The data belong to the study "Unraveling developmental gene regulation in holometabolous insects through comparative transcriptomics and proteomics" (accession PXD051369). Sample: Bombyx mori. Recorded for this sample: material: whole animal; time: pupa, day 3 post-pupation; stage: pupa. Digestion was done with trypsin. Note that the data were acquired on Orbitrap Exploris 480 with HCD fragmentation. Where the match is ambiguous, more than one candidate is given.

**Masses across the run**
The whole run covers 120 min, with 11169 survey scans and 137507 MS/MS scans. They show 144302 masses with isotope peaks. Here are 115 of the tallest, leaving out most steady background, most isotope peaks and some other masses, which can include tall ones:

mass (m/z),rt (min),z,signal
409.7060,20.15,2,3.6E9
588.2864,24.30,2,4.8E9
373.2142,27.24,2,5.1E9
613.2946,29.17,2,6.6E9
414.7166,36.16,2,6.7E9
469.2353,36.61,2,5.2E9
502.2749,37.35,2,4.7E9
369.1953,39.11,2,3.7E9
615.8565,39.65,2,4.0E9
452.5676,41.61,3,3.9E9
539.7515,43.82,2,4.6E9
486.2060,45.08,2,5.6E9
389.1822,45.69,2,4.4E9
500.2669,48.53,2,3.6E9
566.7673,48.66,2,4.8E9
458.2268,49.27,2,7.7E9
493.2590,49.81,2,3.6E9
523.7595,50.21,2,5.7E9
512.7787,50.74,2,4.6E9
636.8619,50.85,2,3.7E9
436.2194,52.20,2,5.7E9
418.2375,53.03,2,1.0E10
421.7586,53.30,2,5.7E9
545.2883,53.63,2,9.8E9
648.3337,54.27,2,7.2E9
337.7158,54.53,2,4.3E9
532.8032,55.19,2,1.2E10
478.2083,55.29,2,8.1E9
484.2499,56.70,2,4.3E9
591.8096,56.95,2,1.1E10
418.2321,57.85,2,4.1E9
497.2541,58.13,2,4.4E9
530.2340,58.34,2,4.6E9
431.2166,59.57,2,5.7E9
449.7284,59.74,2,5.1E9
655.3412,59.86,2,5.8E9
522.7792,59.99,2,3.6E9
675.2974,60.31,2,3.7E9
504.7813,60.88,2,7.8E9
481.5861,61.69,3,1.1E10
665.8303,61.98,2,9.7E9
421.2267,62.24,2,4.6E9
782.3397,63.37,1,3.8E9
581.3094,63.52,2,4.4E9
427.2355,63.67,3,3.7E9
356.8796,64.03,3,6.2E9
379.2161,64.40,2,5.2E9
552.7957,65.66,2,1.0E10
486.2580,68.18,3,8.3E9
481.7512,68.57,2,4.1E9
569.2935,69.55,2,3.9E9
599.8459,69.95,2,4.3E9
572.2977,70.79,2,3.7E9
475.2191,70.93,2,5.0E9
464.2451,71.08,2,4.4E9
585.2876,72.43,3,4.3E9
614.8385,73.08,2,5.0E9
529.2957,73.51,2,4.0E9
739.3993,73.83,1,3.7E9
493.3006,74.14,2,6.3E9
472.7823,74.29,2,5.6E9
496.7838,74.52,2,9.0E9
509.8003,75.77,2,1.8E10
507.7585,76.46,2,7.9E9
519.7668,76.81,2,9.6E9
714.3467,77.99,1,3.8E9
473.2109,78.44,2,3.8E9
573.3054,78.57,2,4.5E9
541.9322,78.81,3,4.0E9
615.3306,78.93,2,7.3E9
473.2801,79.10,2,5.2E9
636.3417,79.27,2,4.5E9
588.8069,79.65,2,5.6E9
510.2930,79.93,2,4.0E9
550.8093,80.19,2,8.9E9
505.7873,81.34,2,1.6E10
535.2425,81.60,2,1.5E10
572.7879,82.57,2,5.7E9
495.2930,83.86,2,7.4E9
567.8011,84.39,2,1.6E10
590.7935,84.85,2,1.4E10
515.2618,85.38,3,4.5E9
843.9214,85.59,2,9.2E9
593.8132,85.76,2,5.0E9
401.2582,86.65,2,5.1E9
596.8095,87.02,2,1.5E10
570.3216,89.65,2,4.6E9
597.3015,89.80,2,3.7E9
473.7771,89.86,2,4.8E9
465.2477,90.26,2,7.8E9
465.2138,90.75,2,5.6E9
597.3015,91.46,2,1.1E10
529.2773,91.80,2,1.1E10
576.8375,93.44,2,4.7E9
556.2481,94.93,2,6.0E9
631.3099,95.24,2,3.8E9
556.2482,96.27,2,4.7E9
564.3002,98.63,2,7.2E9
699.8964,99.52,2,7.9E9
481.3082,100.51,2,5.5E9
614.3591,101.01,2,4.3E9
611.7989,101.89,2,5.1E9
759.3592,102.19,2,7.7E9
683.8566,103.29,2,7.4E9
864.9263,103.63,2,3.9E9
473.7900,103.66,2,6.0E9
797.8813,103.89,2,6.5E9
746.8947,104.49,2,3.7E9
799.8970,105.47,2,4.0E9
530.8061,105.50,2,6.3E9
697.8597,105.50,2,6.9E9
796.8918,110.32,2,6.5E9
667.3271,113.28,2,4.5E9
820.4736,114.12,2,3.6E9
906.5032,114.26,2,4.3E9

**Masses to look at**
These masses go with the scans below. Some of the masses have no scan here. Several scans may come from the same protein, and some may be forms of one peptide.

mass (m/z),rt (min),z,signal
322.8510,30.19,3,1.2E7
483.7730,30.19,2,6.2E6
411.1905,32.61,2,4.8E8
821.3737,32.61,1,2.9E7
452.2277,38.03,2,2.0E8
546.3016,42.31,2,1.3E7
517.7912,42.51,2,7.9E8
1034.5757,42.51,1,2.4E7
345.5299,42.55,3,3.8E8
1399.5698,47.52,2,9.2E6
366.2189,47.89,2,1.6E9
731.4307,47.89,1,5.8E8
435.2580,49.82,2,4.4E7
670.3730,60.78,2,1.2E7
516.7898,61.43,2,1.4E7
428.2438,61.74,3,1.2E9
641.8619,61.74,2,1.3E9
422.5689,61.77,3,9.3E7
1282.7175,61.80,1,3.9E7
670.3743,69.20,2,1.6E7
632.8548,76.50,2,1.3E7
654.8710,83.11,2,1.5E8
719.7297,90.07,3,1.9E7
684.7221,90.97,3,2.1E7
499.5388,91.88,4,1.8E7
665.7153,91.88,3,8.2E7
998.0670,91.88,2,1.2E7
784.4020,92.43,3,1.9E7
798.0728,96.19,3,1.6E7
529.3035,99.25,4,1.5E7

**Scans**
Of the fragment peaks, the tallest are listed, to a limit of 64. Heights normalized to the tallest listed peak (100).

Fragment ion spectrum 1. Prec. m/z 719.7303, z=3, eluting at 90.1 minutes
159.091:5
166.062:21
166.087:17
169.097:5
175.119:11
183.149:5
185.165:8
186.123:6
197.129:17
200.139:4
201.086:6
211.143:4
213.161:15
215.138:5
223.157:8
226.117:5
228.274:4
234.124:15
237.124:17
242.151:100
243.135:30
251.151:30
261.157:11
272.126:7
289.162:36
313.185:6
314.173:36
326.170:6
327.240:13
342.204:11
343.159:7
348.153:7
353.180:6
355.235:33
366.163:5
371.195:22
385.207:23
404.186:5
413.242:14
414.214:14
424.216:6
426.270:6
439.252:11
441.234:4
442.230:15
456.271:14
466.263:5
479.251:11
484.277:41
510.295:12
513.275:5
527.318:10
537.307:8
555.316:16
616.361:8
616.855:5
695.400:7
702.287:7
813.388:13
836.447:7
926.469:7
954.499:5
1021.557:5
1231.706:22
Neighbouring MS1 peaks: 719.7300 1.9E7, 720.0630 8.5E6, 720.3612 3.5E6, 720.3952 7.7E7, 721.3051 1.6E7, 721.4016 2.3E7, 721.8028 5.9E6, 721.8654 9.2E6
Peak labels: 261.16 (y2), 537.31 (y4), 836.45 (y7), 1021.56 (y8), 1231.71 (y10), 616.36 (y10(2+)), 251.15 (b2), 414.21 (b3), 513.28 (b4), 813.39 (b7), 926.47 (b8), 223.16 (a2)
Possible peptides:
1. IHYVADNIPIK(cam)AIDYLNK | probable
Protein: Transferrin (692564, O97158)

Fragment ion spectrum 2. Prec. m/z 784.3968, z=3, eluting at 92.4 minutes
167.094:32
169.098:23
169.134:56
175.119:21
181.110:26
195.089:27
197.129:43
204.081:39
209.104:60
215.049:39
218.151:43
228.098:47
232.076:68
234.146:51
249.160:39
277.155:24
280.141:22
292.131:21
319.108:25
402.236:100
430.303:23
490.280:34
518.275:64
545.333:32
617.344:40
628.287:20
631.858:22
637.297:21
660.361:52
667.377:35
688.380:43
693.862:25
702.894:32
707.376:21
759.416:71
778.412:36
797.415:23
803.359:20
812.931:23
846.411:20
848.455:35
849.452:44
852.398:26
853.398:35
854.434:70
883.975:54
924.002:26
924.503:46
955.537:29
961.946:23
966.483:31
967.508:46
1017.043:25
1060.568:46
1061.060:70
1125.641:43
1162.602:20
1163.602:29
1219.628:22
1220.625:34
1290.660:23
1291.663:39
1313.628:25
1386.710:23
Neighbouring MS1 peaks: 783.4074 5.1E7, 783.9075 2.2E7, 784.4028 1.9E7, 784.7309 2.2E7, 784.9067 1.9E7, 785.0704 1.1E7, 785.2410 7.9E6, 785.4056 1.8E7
Peak labels: 218.15 (y2), 430.30 (y4), 545.33 (y5), 660.36 (y6), 797.42 (y7), 854.43 (y8), 967.51 (y9), 924.00 (y17(2+)), 1017.04 (y18(2+)), 1060.57 (y19(2+)), 707.38 (y19(3+)), 232.08 (b2), 319.11 (b3), 803.36 (b7), 846.41 (b15(2+)), 204.08 (a2), 924.50 (y17(2+) iso1)
Possible peptides:
1. AC(cam)SWAARPWQGLIGHN(deam)DVLAK | secure
Protein: Transferrin (692564, O97158)

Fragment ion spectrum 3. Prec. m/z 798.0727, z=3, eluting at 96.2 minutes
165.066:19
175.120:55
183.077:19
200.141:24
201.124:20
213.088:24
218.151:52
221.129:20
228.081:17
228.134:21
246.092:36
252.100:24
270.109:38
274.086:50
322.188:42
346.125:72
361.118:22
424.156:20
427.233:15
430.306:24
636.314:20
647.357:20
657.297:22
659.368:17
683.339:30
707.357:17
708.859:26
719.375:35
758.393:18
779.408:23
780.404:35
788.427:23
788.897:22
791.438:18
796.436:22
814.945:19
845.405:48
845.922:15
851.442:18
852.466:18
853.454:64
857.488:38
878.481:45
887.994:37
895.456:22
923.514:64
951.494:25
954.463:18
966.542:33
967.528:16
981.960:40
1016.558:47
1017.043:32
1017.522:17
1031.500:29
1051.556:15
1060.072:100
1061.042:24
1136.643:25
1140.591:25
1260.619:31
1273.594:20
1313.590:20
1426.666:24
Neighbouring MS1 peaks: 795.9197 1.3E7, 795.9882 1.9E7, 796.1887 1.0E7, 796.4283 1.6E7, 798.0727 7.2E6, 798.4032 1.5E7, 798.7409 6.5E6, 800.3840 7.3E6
Peak labels: 218.15 (y2), 430.31 (y4), 659.37 (y6), 796.44 (y7), 853.45 (y8), 427.23 (y8(2+)), 966.54 (y9), 1136.64 (y11), 852.47 (y15(2+)), 887.99 (y16(2+)), 923.51 (y17(2+)), 1016.56 (y18(2+)), 1060.07 (y19(2+)), 274.09 (b2), 361.12 (b3), 1313.59 (b11), 657.30 (b11(2+)), 1426.67 (b12), 981.96 (b17(2+)), 1031.50 (b18(2+)), 200.14 (y2-H2O), 201.12 (y2-NH3), 779.41 (y7-NH3), 1051.56 (y19-NH3(2+)), 246.09 (a2)
Possible peptides:
1. (ac)-AC(cam)SWAARPWQGLIGHNDVLAK | favoured
Protein: Transferrin (692564, O97158), if the peptide is right

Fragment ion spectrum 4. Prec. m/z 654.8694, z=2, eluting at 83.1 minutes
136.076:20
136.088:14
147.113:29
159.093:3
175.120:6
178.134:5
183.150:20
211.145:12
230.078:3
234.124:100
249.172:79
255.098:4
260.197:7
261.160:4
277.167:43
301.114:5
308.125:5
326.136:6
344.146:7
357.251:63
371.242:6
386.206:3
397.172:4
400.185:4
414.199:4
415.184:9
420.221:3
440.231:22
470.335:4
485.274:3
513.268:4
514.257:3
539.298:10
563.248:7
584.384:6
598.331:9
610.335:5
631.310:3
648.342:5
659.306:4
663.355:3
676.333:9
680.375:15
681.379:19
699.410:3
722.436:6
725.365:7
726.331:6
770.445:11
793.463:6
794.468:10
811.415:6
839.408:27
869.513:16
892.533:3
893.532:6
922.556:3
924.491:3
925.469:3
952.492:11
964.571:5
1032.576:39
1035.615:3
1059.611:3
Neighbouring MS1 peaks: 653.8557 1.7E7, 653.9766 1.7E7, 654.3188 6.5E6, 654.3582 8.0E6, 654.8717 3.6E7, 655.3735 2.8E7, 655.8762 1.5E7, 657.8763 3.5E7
Peak labels: 147.11 (y1), 260.20 (y2), 357.25 (y3), 470.34 (y4), 584.38 (y5), 699.41 (y6), 770.45 (y7), 869.51 (y8), 1032.58 (y9), 277.17 (b2), 440.23 (b3), 539.30 (b4), 610.34 (b5), 725.37 (b6), 839.41 (b7), 952.49 (b8), 249.17 (a2), 811.42 (a7), 924.49 (a8), 183.15 (internal-IP-CO), 211.15 (internal-IP), 230.08 (internal-DN), 301.11 (internal-ADN), 400.19 (internal-VADN), 414.20 (internal-ADNI), 136.08 (immonium Y)
Possible peptides:
1. (+26)-IHYVADNIPIK | favoured
Protein: Transferrin (692564, O97158), if the peptide is right

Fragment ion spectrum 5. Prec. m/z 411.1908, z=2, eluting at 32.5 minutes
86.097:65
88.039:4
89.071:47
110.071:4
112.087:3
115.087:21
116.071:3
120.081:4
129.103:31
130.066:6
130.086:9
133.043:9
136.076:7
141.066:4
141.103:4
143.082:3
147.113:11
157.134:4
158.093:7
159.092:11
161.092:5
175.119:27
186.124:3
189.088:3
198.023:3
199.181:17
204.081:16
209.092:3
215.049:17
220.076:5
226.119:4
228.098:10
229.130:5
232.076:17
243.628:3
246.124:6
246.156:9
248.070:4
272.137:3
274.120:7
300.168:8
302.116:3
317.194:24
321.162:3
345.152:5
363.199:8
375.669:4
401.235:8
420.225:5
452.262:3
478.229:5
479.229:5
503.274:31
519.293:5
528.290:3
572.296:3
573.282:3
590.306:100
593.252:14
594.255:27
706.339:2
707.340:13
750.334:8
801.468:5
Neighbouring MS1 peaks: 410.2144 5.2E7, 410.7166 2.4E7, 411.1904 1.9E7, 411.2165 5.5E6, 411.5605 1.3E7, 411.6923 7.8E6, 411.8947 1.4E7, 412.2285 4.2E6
Peak labels: 175.12 (y1), 246.16 (y2), 317.19 (y3), 503.27 (y4), 590.31 (y5), 750.33 (y6), 375.67 (y6(2+)), 232.08 (b2), 158.09 (y1-NH3), 229.13 (y2-NH3), 300.17 (y3-NH3), 243.63 (y4-NH3(2+)), 572.30 (y5-H2O), 573.28 (y5-NH3), 204.08 (a2), 112.09 (immonium R-NH3), 133.04 (immonium C(cam)), 159.09 (immonium W)
Possible peptides:
1. AC(cam)SWAAR | secure
Protein: Transferrin (692564, O97158)

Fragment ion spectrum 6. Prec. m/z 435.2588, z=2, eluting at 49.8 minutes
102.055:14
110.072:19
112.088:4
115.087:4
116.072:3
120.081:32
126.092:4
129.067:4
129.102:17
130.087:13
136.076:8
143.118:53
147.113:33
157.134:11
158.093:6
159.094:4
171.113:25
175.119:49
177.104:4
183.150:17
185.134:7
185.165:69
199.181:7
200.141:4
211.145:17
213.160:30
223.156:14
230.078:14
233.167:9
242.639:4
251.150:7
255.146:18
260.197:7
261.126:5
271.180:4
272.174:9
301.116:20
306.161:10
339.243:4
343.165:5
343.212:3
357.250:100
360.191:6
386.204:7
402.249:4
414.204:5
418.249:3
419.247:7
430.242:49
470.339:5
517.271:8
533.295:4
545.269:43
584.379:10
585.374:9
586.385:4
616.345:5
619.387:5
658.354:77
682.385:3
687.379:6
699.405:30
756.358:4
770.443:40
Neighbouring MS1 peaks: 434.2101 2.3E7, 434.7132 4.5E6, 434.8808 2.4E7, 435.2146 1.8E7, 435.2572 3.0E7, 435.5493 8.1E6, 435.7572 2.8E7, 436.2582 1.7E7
Peak labels: 147.11 (y1), 260.20 (y2), 357.25 (y3), 470.34 (y4), 584.38 (y5), 699.41 (y6), 770.44 (y7), 171.11 (b2), 129.10 (y1-H2O), 130.09 (y1-NH3), 339.24 (y3-H2O), 682.39 (y6-NH3), 143.12 (a2), 301.12 (internal-ADN), 343.17 (internal-DNI)
Possible peptides:
1. VADNIPIK | secure
Protein: Transferrin (692564, O97158)

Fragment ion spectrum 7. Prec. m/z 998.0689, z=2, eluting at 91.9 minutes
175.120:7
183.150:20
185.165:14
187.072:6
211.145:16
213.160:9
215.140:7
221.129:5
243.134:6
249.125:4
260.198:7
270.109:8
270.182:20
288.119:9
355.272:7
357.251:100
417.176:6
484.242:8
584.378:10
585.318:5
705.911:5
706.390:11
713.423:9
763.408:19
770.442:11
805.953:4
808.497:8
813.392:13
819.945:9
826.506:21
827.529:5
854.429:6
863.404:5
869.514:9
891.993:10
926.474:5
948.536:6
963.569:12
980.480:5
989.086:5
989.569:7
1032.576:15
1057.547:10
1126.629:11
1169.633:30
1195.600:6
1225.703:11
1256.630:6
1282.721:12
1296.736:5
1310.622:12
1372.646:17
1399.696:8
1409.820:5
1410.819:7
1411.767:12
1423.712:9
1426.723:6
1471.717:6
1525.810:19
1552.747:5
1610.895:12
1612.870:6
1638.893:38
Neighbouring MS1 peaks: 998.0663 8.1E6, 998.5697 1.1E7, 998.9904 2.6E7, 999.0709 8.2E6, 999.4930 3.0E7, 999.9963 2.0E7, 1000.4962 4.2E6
Compared with scan 6, the neutral mass is about 1125.62 Da heavier. The peaks in common include that scan's y2, y3, y5 and y7. Shifted by that mass: scan 6's b2 to 1296.74 (b12 here).
Peak labels: 260.20 (y2), 357.25 (y3), 584.38 (y5), 770.44 (y7), 869.51 (y8), 1032.58 (y9), 1169.63 (y10), 1282.72 (y11), 1410.82 (y12), 705.91 (y12(2+)), 1612.87 (y14), 891.99 (y16(2+)), 948.54 (y17(2+)), 213.16 (b2), 270.18 (b3), 713.42 (b7), 826.51 (b8), 963.57 (b9), 1126.63 (b10), 1225.70 (b11), 1296.74 (b12), 1411.77 (b13), 706.39 (b13(2+)), 1525.81 (b14), 763.41 (b14(2+)), 1638.89 (b15), 819.95 (b15(2+)), 808.50 (b8-H2O), 185.17 (a2), 1610.90 (a15), 183.15 (internal-IP-CO), 187.07 (internal-AD), 211.15 (internal-IP)
Possible peptides:
1. VLGLSDKIHYVADNIPIK | secure
Protein: Transferrin (692564, O97158)
Apparently also in the isolation window: ELTTEIDNNIEQISSYK, charge 2, m/z 998.99; its peaks: 243.13 (b2), 484.24 (y4), 854.43 (y7), 1195.60 (y10), 1310.62 (y11), 1423.71 (y12), 1552.75 (y13)

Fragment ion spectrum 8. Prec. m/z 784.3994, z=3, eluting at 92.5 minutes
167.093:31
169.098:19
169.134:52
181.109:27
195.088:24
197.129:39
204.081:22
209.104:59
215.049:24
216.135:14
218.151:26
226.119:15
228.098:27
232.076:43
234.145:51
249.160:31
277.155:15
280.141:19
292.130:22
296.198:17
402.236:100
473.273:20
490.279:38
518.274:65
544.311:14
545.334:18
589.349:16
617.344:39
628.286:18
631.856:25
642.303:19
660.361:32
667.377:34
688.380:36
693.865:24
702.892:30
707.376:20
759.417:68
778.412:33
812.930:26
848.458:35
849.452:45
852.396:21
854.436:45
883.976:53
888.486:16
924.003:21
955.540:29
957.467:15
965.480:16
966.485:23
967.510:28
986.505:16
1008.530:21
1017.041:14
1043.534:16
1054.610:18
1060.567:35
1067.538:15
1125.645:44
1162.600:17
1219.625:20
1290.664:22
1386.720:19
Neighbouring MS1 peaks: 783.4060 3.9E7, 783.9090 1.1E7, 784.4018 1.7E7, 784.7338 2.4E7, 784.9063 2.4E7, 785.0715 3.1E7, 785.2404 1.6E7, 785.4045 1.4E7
The same precursor as scan 2 and at about the same time. Recurring here: that scan's y5, y6, y8, y9, y17(2+), y18(2+), y19(2+) and y19(3+).
Peak labels: 218.15 (y2), 545.33 (y5), 660.36 (y6), 854.44 (y8), 967.51 (y9), 888.49 (y16(2+)), 924.00 (y17(2+)), 1017.04 (y18(2+)), 1060.57 (y19(2+)), 707.38 (y19(3+)), 232.08 (b2), 1067.54 (b19(2+)), 1008.53 (y18-NH3(2+)), 204.08 (a2)
Possible peptides:
1. AC(cam)SWAARPWQGLIGHN(deam)DVLAK | probable
Protein: Transferrin (692564, O97158)

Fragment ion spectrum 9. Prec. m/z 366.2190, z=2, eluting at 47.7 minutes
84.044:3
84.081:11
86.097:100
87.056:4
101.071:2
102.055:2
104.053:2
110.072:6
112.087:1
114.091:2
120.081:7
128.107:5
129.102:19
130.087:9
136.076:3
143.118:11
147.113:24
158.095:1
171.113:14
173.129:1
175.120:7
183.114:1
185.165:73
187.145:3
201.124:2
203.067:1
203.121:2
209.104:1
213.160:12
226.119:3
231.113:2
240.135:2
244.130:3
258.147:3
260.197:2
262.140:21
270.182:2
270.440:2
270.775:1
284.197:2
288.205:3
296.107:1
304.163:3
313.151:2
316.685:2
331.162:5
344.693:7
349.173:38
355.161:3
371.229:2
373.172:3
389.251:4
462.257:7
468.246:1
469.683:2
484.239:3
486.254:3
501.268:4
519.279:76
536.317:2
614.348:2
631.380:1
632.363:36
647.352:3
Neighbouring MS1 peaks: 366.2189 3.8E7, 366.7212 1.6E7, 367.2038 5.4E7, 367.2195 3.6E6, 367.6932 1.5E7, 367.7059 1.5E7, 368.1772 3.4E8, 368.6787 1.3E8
Against scan 7, the neutral mass is about 1263.70 Da lighter. Shared peaks include that scan's b2 and b3. Moved by the same mass, divided by the ion's charge: that scan's y14 to 349.17 (y3 here), y17(2+) to 316.69 (y6(2+) here).
Peak labels: 147.11 (y1), 262.14 (y2), 349.17 (y3), 462.26 (y4), 519.28 (y5), 632.36 (y6), 316.69 (y6(2+)), 213.16 (b2), 270.18 (b3), 129.10 (y1-H2O), 130.09 (y1-NH3), 244.13 (y2-H2O), 331.16 (y3-H2O), 501.27 (y5-H2O), 614.35 (y6-H2O), 185.17 (a2), 143.12 (internal-LG-CO), 171.11 (internal-LG), 173.13 (internal-LS-CO), 183.11 (internal-LS-H2O), 201.12 (internal-LS), 203.07 (internal-SD), 240.14 (internal-GLS-H2O), 258.15 (internal-GLS), 284.20 (internal-LGL), 371.23 (internal-LGLS), 373.17 (internal-GLSD), 84.08 (immonium K-NH3), 86.10 (immonium L/I)
Possible peptides:
1. VLGLSDK | probable
Protein: Transferrin (692564, O97158)

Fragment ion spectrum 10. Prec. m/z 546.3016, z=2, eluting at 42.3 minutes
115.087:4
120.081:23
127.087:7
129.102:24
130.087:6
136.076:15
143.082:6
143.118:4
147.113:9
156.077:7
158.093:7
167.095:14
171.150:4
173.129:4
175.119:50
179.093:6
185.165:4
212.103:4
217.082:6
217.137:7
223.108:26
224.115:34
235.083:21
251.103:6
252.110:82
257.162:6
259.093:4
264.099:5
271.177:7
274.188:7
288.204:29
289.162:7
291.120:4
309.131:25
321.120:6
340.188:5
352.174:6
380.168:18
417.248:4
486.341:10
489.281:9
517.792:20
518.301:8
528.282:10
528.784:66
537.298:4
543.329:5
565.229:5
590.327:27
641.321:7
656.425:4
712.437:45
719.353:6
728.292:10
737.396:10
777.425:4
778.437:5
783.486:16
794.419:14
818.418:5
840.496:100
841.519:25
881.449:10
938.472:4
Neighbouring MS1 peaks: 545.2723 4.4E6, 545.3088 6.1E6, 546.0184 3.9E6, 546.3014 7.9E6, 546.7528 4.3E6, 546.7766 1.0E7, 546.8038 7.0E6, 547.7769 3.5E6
Peak labels: 175.12 (y1), 274.19 (y2), 486.34 (y4), 712.44 (y6), 840.50 (y8), 517.79 (y9(2+)), 252.11 (b2), 309.13 (b3), 380.17 (b4), 719.35 (b7), 818.42 (b8), 158.09 (y1-NH3), 257.16 (y2-NH3), 291.12 (b3-H2O), 224.12 (a2), 352.17 (a4), 537.30 (p-H2O(2+)), 340.19 (internal-PEL)
Possible peptides:
1. GH(cam)GAPELVVR | uncertain
2. (cam)-GHGAPELVVR | outside chance
Protein: Transferrin (692564, O97158), if the peptide is right

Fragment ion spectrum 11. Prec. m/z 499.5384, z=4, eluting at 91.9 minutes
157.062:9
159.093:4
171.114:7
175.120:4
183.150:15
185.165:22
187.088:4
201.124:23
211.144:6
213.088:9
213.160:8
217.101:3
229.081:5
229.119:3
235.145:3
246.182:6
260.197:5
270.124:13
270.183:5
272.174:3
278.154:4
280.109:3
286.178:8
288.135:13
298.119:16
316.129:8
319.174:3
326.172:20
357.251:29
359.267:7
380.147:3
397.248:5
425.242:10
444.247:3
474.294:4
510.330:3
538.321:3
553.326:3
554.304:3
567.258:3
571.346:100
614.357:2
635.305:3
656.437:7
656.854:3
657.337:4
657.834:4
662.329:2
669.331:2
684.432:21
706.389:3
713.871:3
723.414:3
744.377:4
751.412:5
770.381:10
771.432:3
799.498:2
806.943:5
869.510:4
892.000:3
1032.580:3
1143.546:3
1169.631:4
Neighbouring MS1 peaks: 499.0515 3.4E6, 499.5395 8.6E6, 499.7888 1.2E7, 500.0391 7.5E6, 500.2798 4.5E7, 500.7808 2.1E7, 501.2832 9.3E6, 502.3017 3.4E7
The same neutral mass as scan 7, in a different charge state and at about the same time. Recurring here: that scan's b3, b13(2+), y2, y3, y8, y9, y10 and y16(2+).
Peak labels: 260.20 (y2), 357.25 (y3), 869.51 (y8), 1032.58 (y9), 1169.63 (y10), 806.94 (y14(2+)), 892.00 (y16(2+)), 213.16 (b2), 270.18 (b3), 706.39 (b13(2+)), 185.17 (a2)
Possible peptides:
1. VLGLSDKIHYVADNIPIK | secure
Protein: Transferrin (692564, O97158)

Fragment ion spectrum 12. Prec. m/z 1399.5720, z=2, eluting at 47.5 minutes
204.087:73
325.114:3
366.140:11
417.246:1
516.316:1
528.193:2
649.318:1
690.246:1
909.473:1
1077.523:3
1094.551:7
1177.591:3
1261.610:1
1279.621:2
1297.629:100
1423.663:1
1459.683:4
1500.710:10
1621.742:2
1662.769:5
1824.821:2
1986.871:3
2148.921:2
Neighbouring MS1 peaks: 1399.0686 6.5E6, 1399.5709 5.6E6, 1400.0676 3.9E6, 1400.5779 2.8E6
Peak labels: 417.25 (y3), 516.32 (y4), 909.47 (y7), 204.09 (oxonium HexNAc), 366.14 (oxonium HexHexNAc), 528.19 (oxonium Hex2HexNAc), 649.32 (Y1(2+)), 1094.55 (Y0), 1297.63 (Y1), 1500.71 (Y2), 1662.77 (Y3), 1824.82 (Y4), 1986.87 (Y5)
Possible peptides:
1. AN(HexNAc2Hex8)YTEVIER at M+1 | probable
Protein: Transferrin (692564, O97158)

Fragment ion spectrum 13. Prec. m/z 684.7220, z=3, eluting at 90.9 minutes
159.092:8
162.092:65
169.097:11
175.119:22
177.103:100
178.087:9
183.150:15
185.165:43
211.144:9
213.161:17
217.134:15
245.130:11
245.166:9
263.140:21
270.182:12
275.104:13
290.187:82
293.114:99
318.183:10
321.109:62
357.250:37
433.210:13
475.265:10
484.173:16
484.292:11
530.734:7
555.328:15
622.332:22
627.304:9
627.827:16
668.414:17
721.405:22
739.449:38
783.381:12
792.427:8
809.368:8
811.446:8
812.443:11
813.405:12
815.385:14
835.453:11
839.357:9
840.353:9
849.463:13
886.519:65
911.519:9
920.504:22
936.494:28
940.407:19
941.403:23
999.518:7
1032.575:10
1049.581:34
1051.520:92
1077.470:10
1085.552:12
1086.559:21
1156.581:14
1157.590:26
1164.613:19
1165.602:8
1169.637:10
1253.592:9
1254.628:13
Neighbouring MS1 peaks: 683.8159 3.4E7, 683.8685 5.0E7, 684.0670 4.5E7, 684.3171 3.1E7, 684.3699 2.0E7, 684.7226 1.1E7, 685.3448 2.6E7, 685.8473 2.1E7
Peak labels: 357.25 (y3), 1032.58 (y9), 1169.64 (y10), 835.45 (y14(2+)), 920.50 (y16(2+)), 213.16 (b2), 270.18 (b3), 185.17 (a2)
Possible peptides:
1. VLGLSDK(cam)IHYVADNIPIK | outside chance
Protein: Transferrin (692564, O97158), if the peptide is right

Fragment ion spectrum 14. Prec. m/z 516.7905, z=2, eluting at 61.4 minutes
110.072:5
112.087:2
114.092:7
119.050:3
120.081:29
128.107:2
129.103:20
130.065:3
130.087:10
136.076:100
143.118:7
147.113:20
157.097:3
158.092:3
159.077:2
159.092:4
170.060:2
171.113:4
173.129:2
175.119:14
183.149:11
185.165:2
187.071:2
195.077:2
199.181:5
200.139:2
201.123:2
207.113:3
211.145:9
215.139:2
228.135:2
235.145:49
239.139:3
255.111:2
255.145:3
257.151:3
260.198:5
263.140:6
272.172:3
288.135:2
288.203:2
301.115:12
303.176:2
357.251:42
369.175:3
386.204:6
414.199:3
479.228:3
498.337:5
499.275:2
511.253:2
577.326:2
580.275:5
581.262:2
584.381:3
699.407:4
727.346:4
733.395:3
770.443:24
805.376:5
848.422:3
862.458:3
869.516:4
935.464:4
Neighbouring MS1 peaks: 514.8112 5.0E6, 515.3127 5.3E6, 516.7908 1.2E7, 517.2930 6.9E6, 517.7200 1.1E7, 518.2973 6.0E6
Against scan 6, the neutral mass is about 163.06 Da heavier. Recurring here: scan 6's y1, y2, y3, y5, y6 and y7.
Peak labels: 147.11 (y1), 260.20 (y2), 357.25 (y3), 584.38 (y5), 699.41 (y6), 770.44 (y7), 869.52 (y8), 263.14 (b2), 129.10 (y1-H2O), 130.09 (y1-NH3), 235.15 (a2), 143.12 (internal-VA-CO), 159.08 (internal-AD-CO), 171.11 (internal-VA), 183.15 (internal-IP-CO), 187.07 (internal-AD), 200.14 (internal-NI-CO), 211.15 (internal-IP), 228.14 (internal-NI), 301.12 (internal-ADN), 414.20 (internal-ADNI), 136.08 (immonium Y)
Possible peptides:
1. YVADNIPIK | secure
Protein: Transferrin (692564, O97158)

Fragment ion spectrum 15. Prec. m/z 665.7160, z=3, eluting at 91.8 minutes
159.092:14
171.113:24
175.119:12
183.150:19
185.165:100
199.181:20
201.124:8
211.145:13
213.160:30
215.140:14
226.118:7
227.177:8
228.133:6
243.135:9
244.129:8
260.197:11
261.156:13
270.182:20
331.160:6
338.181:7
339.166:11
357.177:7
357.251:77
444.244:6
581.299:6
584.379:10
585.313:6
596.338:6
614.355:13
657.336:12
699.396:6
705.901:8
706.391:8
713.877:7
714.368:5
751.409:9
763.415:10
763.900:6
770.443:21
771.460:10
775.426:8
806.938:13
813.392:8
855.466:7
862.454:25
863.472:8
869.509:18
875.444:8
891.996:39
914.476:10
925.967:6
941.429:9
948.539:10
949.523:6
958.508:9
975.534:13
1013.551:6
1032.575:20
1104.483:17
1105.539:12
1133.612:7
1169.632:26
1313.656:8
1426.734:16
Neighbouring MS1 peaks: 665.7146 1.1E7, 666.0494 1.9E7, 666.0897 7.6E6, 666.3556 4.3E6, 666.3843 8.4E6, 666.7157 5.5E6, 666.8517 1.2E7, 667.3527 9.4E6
Same neutral mass as scan 11, in a different charge state and at about the same time. The peaks in common include scan 11's b13(2+), y2, y3, y8, y9, y10, y14(2+) and y16(2+).
Peak labels: 260.20 (y2), 357.25 (y3), 584.38 (y5), 699.40 (y6), 770.44 (y7), 869.51 (y8), 1032.58 (y9), 1169.63 (y10), 705.90 (y12(2+)), 806.94 (y14(2+)), 863.47 (y15(2+)), 892.00 (y16(2+)), 948.54 (y17(2+)), 213.16 (b2), 270.18 (b3), 706.39 (b13(2+)), 763.42 (b14(2+)), 185.17 (a2), 171.11 (internal-LG), 183.15 (internal-IP-CO), 201.12 (internal-LS), 211.15 (internal-IP), 228.13 (internal-NI), 244.13 (internal-DK), 331.16 (internal-SDK), 444.24 (internal-LSDK)
Possible peptides:
1. VLGLSDKIHYVADNIPIK | secure
Protein: Transferrin (692564, O97158)

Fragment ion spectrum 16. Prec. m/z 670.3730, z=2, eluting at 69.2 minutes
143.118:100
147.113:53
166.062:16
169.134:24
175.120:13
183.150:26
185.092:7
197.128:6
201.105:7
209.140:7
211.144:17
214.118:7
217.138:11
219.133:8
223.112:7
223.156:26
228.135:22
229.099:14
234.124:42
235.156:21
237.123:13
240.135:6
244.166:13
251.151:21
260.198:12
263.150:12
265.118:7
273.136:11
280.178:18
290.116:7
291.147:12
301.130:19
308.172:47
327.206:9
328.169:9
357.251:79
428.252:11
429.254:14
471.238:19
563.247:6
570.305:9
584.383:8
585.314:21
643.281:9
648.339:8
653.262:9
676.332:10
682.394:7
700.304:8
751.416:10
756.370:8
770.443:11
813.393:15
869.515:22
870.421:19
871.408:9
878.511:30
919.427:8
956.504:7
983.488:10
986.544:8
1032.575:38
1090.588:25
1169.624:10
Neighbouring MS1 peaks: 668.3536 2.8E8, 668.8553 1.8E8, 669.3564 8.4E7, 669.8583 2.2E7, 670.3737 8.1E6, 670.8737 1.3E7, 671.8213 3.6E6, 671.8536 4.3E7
Compared with scan 14, this peptide measures about 307.17 Da heavier. Shared peaks include scan 14's y1, y2, y3, y5, y7 and y8. Moved by the same mass: scan 14's b2 to 570.31 (b4 here).
Peak labels: 147.11 (y1), 260.20 (y2), 357.25 (y3), 584.38 (y5), 770.44 (y7), 869.52 (y8), 1032.58 (y9), 1169.62 (y10), 585.31 (y10(2+)), 308.17 (b2), 471.24 (b3), 570.31 (b4), 756.37 (b6), 870.42 (b7), 983.49 (b8), 143.12 (a1), 280.18 (a2), 183.15 (internal-IP-CO), 211.14 (internal-IP), 228.14 (internal-NI), 273.14 (internal-HY-CO), 301.13 (internal-HY)
Possible peptides:
1. (cam)-IHYVADNIPIK | favoured
2. IH(cam)YVADNIPIK | outside chance
Protein: Transferrin (692564, O97158)

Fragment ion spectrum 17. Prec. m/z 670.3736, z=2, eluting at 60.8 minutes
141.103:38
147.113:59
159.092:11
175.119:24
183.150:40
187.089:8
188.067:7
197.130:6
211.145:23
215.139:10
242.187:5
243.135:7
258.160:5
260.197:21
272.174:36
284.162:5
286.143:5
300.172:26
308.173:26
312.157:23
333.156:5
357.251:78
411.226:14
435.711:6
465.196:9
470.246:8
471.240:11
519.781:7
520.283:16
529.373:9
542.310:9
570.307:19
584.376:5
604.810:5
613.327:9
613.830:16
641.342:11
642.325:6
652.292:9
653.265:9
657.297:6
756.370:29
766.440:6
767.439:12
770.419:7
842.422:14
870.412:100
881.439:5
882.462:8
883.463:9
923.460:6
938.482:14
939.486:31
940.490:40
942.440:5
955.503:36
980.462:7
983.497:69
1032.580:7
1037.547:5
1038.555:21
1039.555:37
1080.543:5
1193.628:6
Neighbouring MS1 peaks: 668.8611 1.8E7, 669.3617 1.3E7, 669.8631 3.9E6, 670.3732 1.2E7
Compared with scan 14, the neutral mass is about 307.17 Da heavier. Shared peaks include that scan's y1, y2, y3 and y5. Shifted by that mass: that scan's b2 to 570.31 (b4 here).
Peak labels: 147.11 (y1), 260.20 (y2), 357.25 (y3), 584.38 (y5), 1032.58 (y9), 613.83 (y10(2+)), 308.17 (b2), 471.24 (b3), 570.31 (b4), 641.34 (b5), 756.37 (b6), 870.41 (b7), 435.71 (b7(2+)), 983.50 (b8), 1080.54 (b9), 1193.63 (b10), 242.19 (y2-H2O), 542.31 (a4), 842.42 (a7), 955.50 (a8), 183.15 (internal-IP-CO), 211.15 (internal-IP), 286.14 (internal-VAD)
Possible peptides:
1. IH(cam)YVADNIPIK | favoured
Protein: Transferrin (692564, O97158), if the peptide is right

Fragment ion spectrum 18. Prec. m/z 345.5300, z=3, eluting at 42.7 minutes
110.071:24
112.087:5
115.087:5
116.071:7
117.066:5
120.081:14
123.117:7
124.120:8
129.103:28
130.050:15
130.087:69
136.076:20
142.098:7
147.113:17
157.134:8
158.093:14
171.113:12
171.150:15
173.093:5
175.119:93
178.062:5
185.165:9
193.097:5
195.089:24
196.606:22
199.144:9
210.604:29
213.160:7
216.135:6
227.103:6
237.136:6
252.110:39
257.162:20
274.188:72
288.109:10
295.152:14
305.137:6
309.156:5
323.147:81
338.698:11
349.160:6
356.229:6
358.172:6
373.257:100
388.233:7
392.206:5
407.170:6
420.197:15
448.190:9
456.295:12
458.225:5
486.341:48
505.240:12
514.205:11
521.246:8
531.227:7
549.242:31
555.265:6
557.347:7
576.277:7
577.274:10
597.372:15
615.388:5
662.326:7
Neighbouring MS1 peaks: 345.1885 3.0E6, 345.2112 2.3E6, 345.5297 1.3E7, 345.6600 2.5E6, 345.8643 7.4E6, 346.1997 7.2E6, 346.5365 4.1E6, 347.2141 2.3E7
Peak labels: 175.12 (y1), 274.19 (y2), 373.26 (y3), 486.34 (y4), 615.39 (y5), 195.09 (b2), 252.11 (b3), 323.15 (b4), 420.20 (b5), 210.60 (b5(2+)), 549.24 (b6), 662.33 (b7), 158.09 (y1-NH3), 257.16 (y2-NH3), 356.23 (y3-NH3), 597.37 (y5-H2O), 305.14 (b4-H2O), 531.23 (b6-H2O), 295.15 (a4), 392.21 (a5), 521.25 (a6), 171.15 (internal-VV-CO), 185.17 (internal-LV-CO), 199.14 (internal-VV), 213.16 (internal-LV), 227.10 (internal-PE), 110.07 (immonium H), 112.09 (immonium R-NH3)
Possible peptides:
1. GHGAPELVVR | secure
Protein: Transferrin (692564, O97158)

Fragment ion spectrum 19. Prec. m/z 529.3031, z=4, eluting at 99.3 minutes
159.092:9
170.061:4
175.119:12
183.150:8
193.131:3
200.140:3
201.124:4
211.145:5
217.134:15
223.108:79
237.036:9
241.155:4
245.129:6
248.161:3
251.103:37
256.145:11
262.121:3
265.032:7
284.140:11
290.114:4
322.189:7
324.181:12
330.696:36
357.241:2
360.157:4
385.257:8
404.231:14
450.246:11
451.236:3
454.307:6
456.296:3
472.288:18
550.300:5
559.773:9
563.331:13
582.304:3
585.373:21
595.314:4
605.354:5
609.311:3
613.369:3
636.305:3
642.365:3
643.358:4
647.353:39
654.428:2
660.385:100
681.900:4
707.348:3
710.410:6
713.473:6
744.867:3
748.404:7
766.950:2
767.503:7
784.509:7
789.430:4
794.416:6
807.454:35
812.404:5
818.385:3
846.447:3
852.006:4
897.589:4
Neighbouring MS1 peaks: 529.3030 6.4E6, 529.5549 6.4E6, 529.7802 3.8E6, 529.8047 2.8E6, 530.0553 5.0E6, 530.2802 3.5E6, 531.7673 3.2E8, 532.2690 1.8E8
Peak labels: 175.12 (y1), 385.26 (y3), 193.13 (y3(2+)), 472.29 (y4), 585.37 (y5), 713.47 (y6), 357.24 (y6(2+)), 784.51 (y7), 897.59 (y8), 613.37 (y11(2+)), 681.90 (y12(2+)), 710.41 (y13(2+)), 766.95 (y14(2+)), 852.01 (y16(2+)), 284.14 (b2), 582.30 (b5), 559.77 (b10(2+)), 609.31 (b11(2+)), 256.15 (a2), 159.09 (immonium W)
Possible peptides:
1. PWQGLIGHNDVLAKLSPLR | secure
Protein: Transferrin (692564, O97158)

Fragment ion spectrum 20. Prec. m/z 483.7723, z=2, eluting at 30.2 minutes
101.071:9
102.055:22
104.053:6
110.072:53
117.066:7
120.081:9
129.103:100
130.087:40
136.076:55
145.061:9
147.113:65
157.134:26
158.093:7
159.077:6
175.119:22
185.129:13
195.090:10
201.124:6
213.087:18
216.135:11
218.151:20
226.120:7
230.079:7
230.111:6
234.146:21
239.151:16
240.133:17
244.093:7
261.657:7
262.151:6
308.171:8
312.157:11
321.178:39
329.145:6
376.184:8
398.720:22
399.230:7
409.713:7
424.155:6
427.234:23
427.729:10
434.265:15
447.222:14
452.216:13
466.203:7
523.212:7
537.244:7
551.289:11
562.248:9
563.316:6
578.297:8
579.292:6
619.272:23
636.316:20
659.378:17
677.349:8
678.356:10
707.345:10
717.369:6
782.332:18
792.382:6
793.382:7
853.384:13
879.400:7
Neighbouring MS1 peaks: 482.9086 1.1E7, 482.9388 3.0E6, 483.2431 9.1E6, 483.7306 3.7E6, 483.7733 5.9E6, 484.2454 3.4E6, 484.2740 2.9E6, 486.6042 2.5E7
Peak labels: 147.11 (y1), 218.15 (y2), 659.38 (y6), 398.72 (y7(2+)), 427.23 (y8(2+)), 308.17 (b3), 537.24 (b5), 636.32 (b6), 129.10 (y1-H2O), 130.09 (y1-NH3), 201.12 (y2-NH3), 329.15 (internal-NDV), 466.20 (internal-HNDV), 110.07 (immonium H)
Possible peptides:
1. IGHNDVLAK | secure
Protein: Transferrin (692564, O97158)

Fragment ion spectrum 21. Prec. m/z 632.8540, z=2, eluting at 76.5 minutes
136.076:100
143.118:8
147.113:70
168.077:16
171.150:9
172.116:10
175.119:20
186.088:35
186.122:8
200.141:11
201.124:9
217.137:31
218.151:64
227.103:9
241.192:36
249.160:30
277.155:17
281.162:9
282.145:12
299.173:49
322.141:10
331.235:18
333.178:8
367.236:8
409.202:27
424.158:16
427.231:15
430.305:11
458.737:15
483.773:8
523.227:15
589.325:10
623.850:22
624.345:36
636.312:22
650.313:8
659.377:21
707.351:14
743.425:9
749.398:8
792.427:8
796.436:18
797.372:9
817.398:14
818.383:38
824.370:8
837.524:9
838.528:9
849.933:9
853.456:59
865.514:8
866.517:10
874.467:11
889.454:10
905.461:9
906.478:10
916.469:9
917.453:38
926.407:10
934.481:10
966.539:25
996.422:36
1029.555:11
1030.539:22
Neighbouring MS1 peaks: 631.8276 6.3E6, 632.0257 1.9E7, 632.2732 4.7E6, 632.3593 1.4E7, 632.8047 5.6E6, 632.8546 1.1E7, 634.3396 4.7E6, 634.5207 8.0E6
Relative to scan 20, the neutral mass is about 298.16 Da heavier. Recurring here: that scan's y1, y2, y6 and y8(2+). Shifted by that mass: scan 20's b6 to 934.48 (b9 here).
Peak labels: 147.11 (y1), 218.15 (y2), 331.24 (y3), 430.31 (y4), 659.38 (y6), 796.44 (y7), 853.46 (y8), 427.23 (y8(2+)), 966.54 (y9), 483.77 (y9(2+)), 186.09 (b2), 299.17 (b3), 934.48 (b9), 200.14 (y2-H2O), 201.12 (y2-NH3), 168.08 (b2-H2O), 281.16 (b3-H2O), 282.15 (b3-NH3), 817.40 (b8-H2O), 818.38 (b8-NH3), 409.20 (b8-H2O(2+)), 916.47 (b9-H2O), 917.45 (b9-NH3), 458.74 (b9-H2O(2+)), 1029.56 (b10-H2O), 1030.54 (b10-NH3), 906.48 (a9), 623.85 (p-H2O(2+)), 624.35 (p-NH3(2+)), 424.16 (internal-GHND)
Possible peptides:
1. QGLIGHNDVLAK | secure
Protein: Transferrin (692564, O97158)

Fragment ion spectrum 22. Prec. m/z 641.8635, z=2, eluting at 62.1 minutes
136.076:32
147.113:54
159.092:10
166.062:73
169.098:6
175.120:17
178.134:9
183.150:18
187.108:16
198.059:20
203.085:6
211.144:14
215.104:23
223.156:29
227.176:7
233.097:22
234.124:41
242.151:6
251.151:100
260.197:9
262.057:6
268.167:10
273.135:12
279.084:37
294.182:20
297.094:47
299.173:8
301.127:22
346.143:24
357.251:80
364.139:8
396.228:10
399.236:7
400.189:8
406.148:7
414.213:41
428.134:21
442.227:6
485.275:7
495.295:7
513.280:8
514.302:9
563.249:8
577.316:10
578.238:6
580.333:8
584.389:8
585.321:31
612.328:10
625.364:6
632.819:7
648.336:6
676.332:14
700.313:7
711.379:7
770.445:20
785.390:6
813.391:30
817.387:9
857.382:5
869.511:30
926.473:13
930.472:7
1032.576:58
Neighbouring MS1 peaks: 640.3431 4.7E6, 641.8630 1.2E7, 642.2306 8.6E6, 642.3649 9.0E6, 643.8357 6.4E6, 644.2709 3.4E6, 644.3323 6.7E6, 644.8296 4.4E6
Relative to scan 14, the neutral mass is about 250.15 Da heavier. Shared peaks include that scan's y1, y2, y3, y7 and y8. Shifted by that mass: scan 14's b2 to 513.28 (b4 here).
Peak labels: 147.11 (y1), 260.20 (y2), 357.25 (y3), 770.45 (y7), 869.51 (y8), 1032.58 (y9), 585.32 (y10(2+)), 251.15 (b2), 414.21 (b3), 513.28 (b4), 813.39 (b7), 926.47 (b8), 223.16 (a2), 183.15 (internal-IP-CO), 211.14 (internal-IP), 136.08 (immonium Y)
Possible peptides:
1. IHYVADNIPIK | secure
Protein: Transferrin (692564, O97158)

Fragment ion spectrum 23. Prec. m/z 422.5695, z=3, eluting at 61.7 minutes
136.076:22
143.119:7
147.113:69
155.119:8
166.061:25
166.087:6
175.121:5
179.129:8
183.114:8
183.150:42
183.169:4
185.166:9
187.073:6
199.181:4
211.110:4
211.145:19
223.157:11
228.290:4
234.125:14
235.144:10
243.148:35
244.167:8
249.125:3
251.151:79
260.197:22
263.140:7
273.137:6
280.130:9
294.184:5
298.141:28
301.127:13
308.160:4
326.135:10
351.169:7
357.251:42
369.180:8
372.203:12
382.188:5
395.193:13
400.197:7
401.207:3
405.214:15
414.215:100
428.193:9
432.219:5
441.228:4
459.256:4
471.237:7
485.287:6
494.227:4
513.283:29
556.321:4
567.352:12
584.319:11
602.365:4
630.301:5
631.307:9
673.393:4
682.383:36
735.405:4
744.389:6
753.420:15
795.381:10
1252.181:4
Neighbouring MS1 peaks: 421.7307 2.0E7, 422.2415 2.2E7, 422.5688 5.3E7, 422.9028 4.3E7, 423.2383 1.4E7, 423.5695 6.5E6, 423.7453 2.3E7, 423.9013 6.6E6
Compared with scan 22, this peptide measures about 17.03 Da lighter. The peaks in common include scan 22's b2, b3, b4, y1, y2 and y3. Moved by the same mass: scan 22's y7 to 753.42.
Peak labels: 147.11 (y1), 260.20 (y2), 357.25 (y3), 179.13 (y3(2+)), 567.35 (y5), 682.38 (y6), 753.42 (y7), 251.15 (b2), 414.22 (b3), 513.28 (b4), 584.32 (b5), 735.41 (y7-H2O), 223.16 (a2), 485.29 (a4), 183.11 (internal-N(-nh3)I-CO), 183.15 (internal-IP-CO), 187.07 (internal-AD), 211.11 (internal-N(-nh3)I), 211.15 (internal-IP), 235.14 (internal-YV-CO), 263.14 (internal-YV), 308.16 (internal-N(-nh3)IP), 326.14 (internal-DN(-nh3)I), 400.20 (internal-HYV), 471.24 (internal-HYVA), 136.08 (immonium Y)
Possible peptides:
1. IHYVADN(-nh3)IPIK | favoured
Protein: Transferrin (692564, O97158), if the peptide is right

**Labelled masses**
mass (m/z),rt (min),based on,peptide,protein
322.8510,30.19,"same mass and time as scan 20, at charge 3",IGHNDVLAK,Transferrin (O97158)
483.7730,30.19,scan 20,IGHNDVLAK,Transferrin (O97158)
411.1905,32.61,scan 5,AC(cam)SWAAR,Transferrin (O97158)
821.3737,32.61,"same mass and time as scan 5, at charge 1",AC(cam)SWAAR,Transferrin (O97158)
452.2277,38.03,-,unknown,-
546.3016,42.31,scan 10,GH(cam)GAPELVVR (uncertain),"Transferrin (O97158), if the peptide is right"
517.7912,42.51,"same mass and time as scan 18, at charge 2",GHGAPELVVR,Transferrin (O97158)
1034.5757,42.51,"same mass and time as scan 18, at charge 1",GHGAPELVVR,Transferrin (O97158)
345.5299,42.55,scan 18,GHGAPELVVR,Transferrin (O97158)
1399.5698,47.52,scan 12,AN(HexNAc2Hex8)YTEVIER at M+1,Transferrin (O97158)
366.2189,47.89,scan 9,VLGLSDK,Transferrin (O97158)
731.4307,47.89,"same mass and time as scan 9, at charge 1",VLGLSDK,Transferrin (O97158)
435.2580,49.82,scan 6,VADNIPIK,Transferrin (O97158)
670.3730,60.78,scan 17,IH(cam)YVADNIPIK (uncertain),"Transferrin (O97158), if the peptide is right"
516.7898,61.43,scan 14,YVADNIPIK,Transferrin (O97158)
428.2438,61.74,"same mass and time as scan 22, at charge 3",IHYVADNIPIK,Transferrin (O97158)
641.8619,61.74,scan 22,IHYVADNIPIK,Transferrin (O97158)
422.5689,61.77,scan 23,IHYVADN(-nh3)IPIK (uncertain),"Transferrin (O97158), if the peptide is right"
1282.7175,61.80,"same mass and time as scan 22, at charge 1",IHYVADNIPIK,Transferrin (O97158)
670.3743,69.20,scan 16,(cam)-IHYVADNIPIK (site uncertain),Transferrin (O97158)
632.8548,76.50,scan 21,QGLIGHNDVLAK,Transferrin (O97158)
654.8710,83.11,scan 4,(+26)-IHYVADNIPIK (uncertain),"Transferrin (O97158), if the peptide is right"
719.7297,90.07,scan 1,IHYVADNIPIK(cam)AIDYLNK,Transferrin (O97158)
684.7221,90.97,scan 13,VLGLSDK(cam)IHYVADNIPIK (only a guess),"Transferrin (O97158), if the peptide is right"
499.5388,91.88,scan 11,VLGLSDKIHYVADNIPIK,Transferrin (O97158)
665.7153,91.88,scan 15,VLGLSDKIHYVADNIPIK,Transferrin (O97158)
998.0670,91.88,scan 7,VLGLSDKIHYVADNIPIK,Transferrin (O97158)
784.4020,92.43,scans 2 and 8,AC(cam)SWAARPWQGLIGHN(deam)DVLAK,Transferrin (O97158)
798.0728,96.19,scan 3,(ac)-AC(cam)SWAARPWQGLIGHNDVLAK (uncertain),"Transferrin (O97158), if the peptide is right"
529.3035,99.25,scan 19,PWQGLIGHNDVLAKLSPLR,Transferrin (O97158)

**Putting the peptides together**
- Scans 1, 2, 5, 6, 7, 8, 9, 11, 12, 14, 15, 16, 18, 19, 20, 21 and 22: 13 peptides of Transferrin (692564, O97158). These scans cover residues 283-308 and 329-372 of its 681 residues. Scans 3, 4, 10, 13, 17 and 23 may belong here too.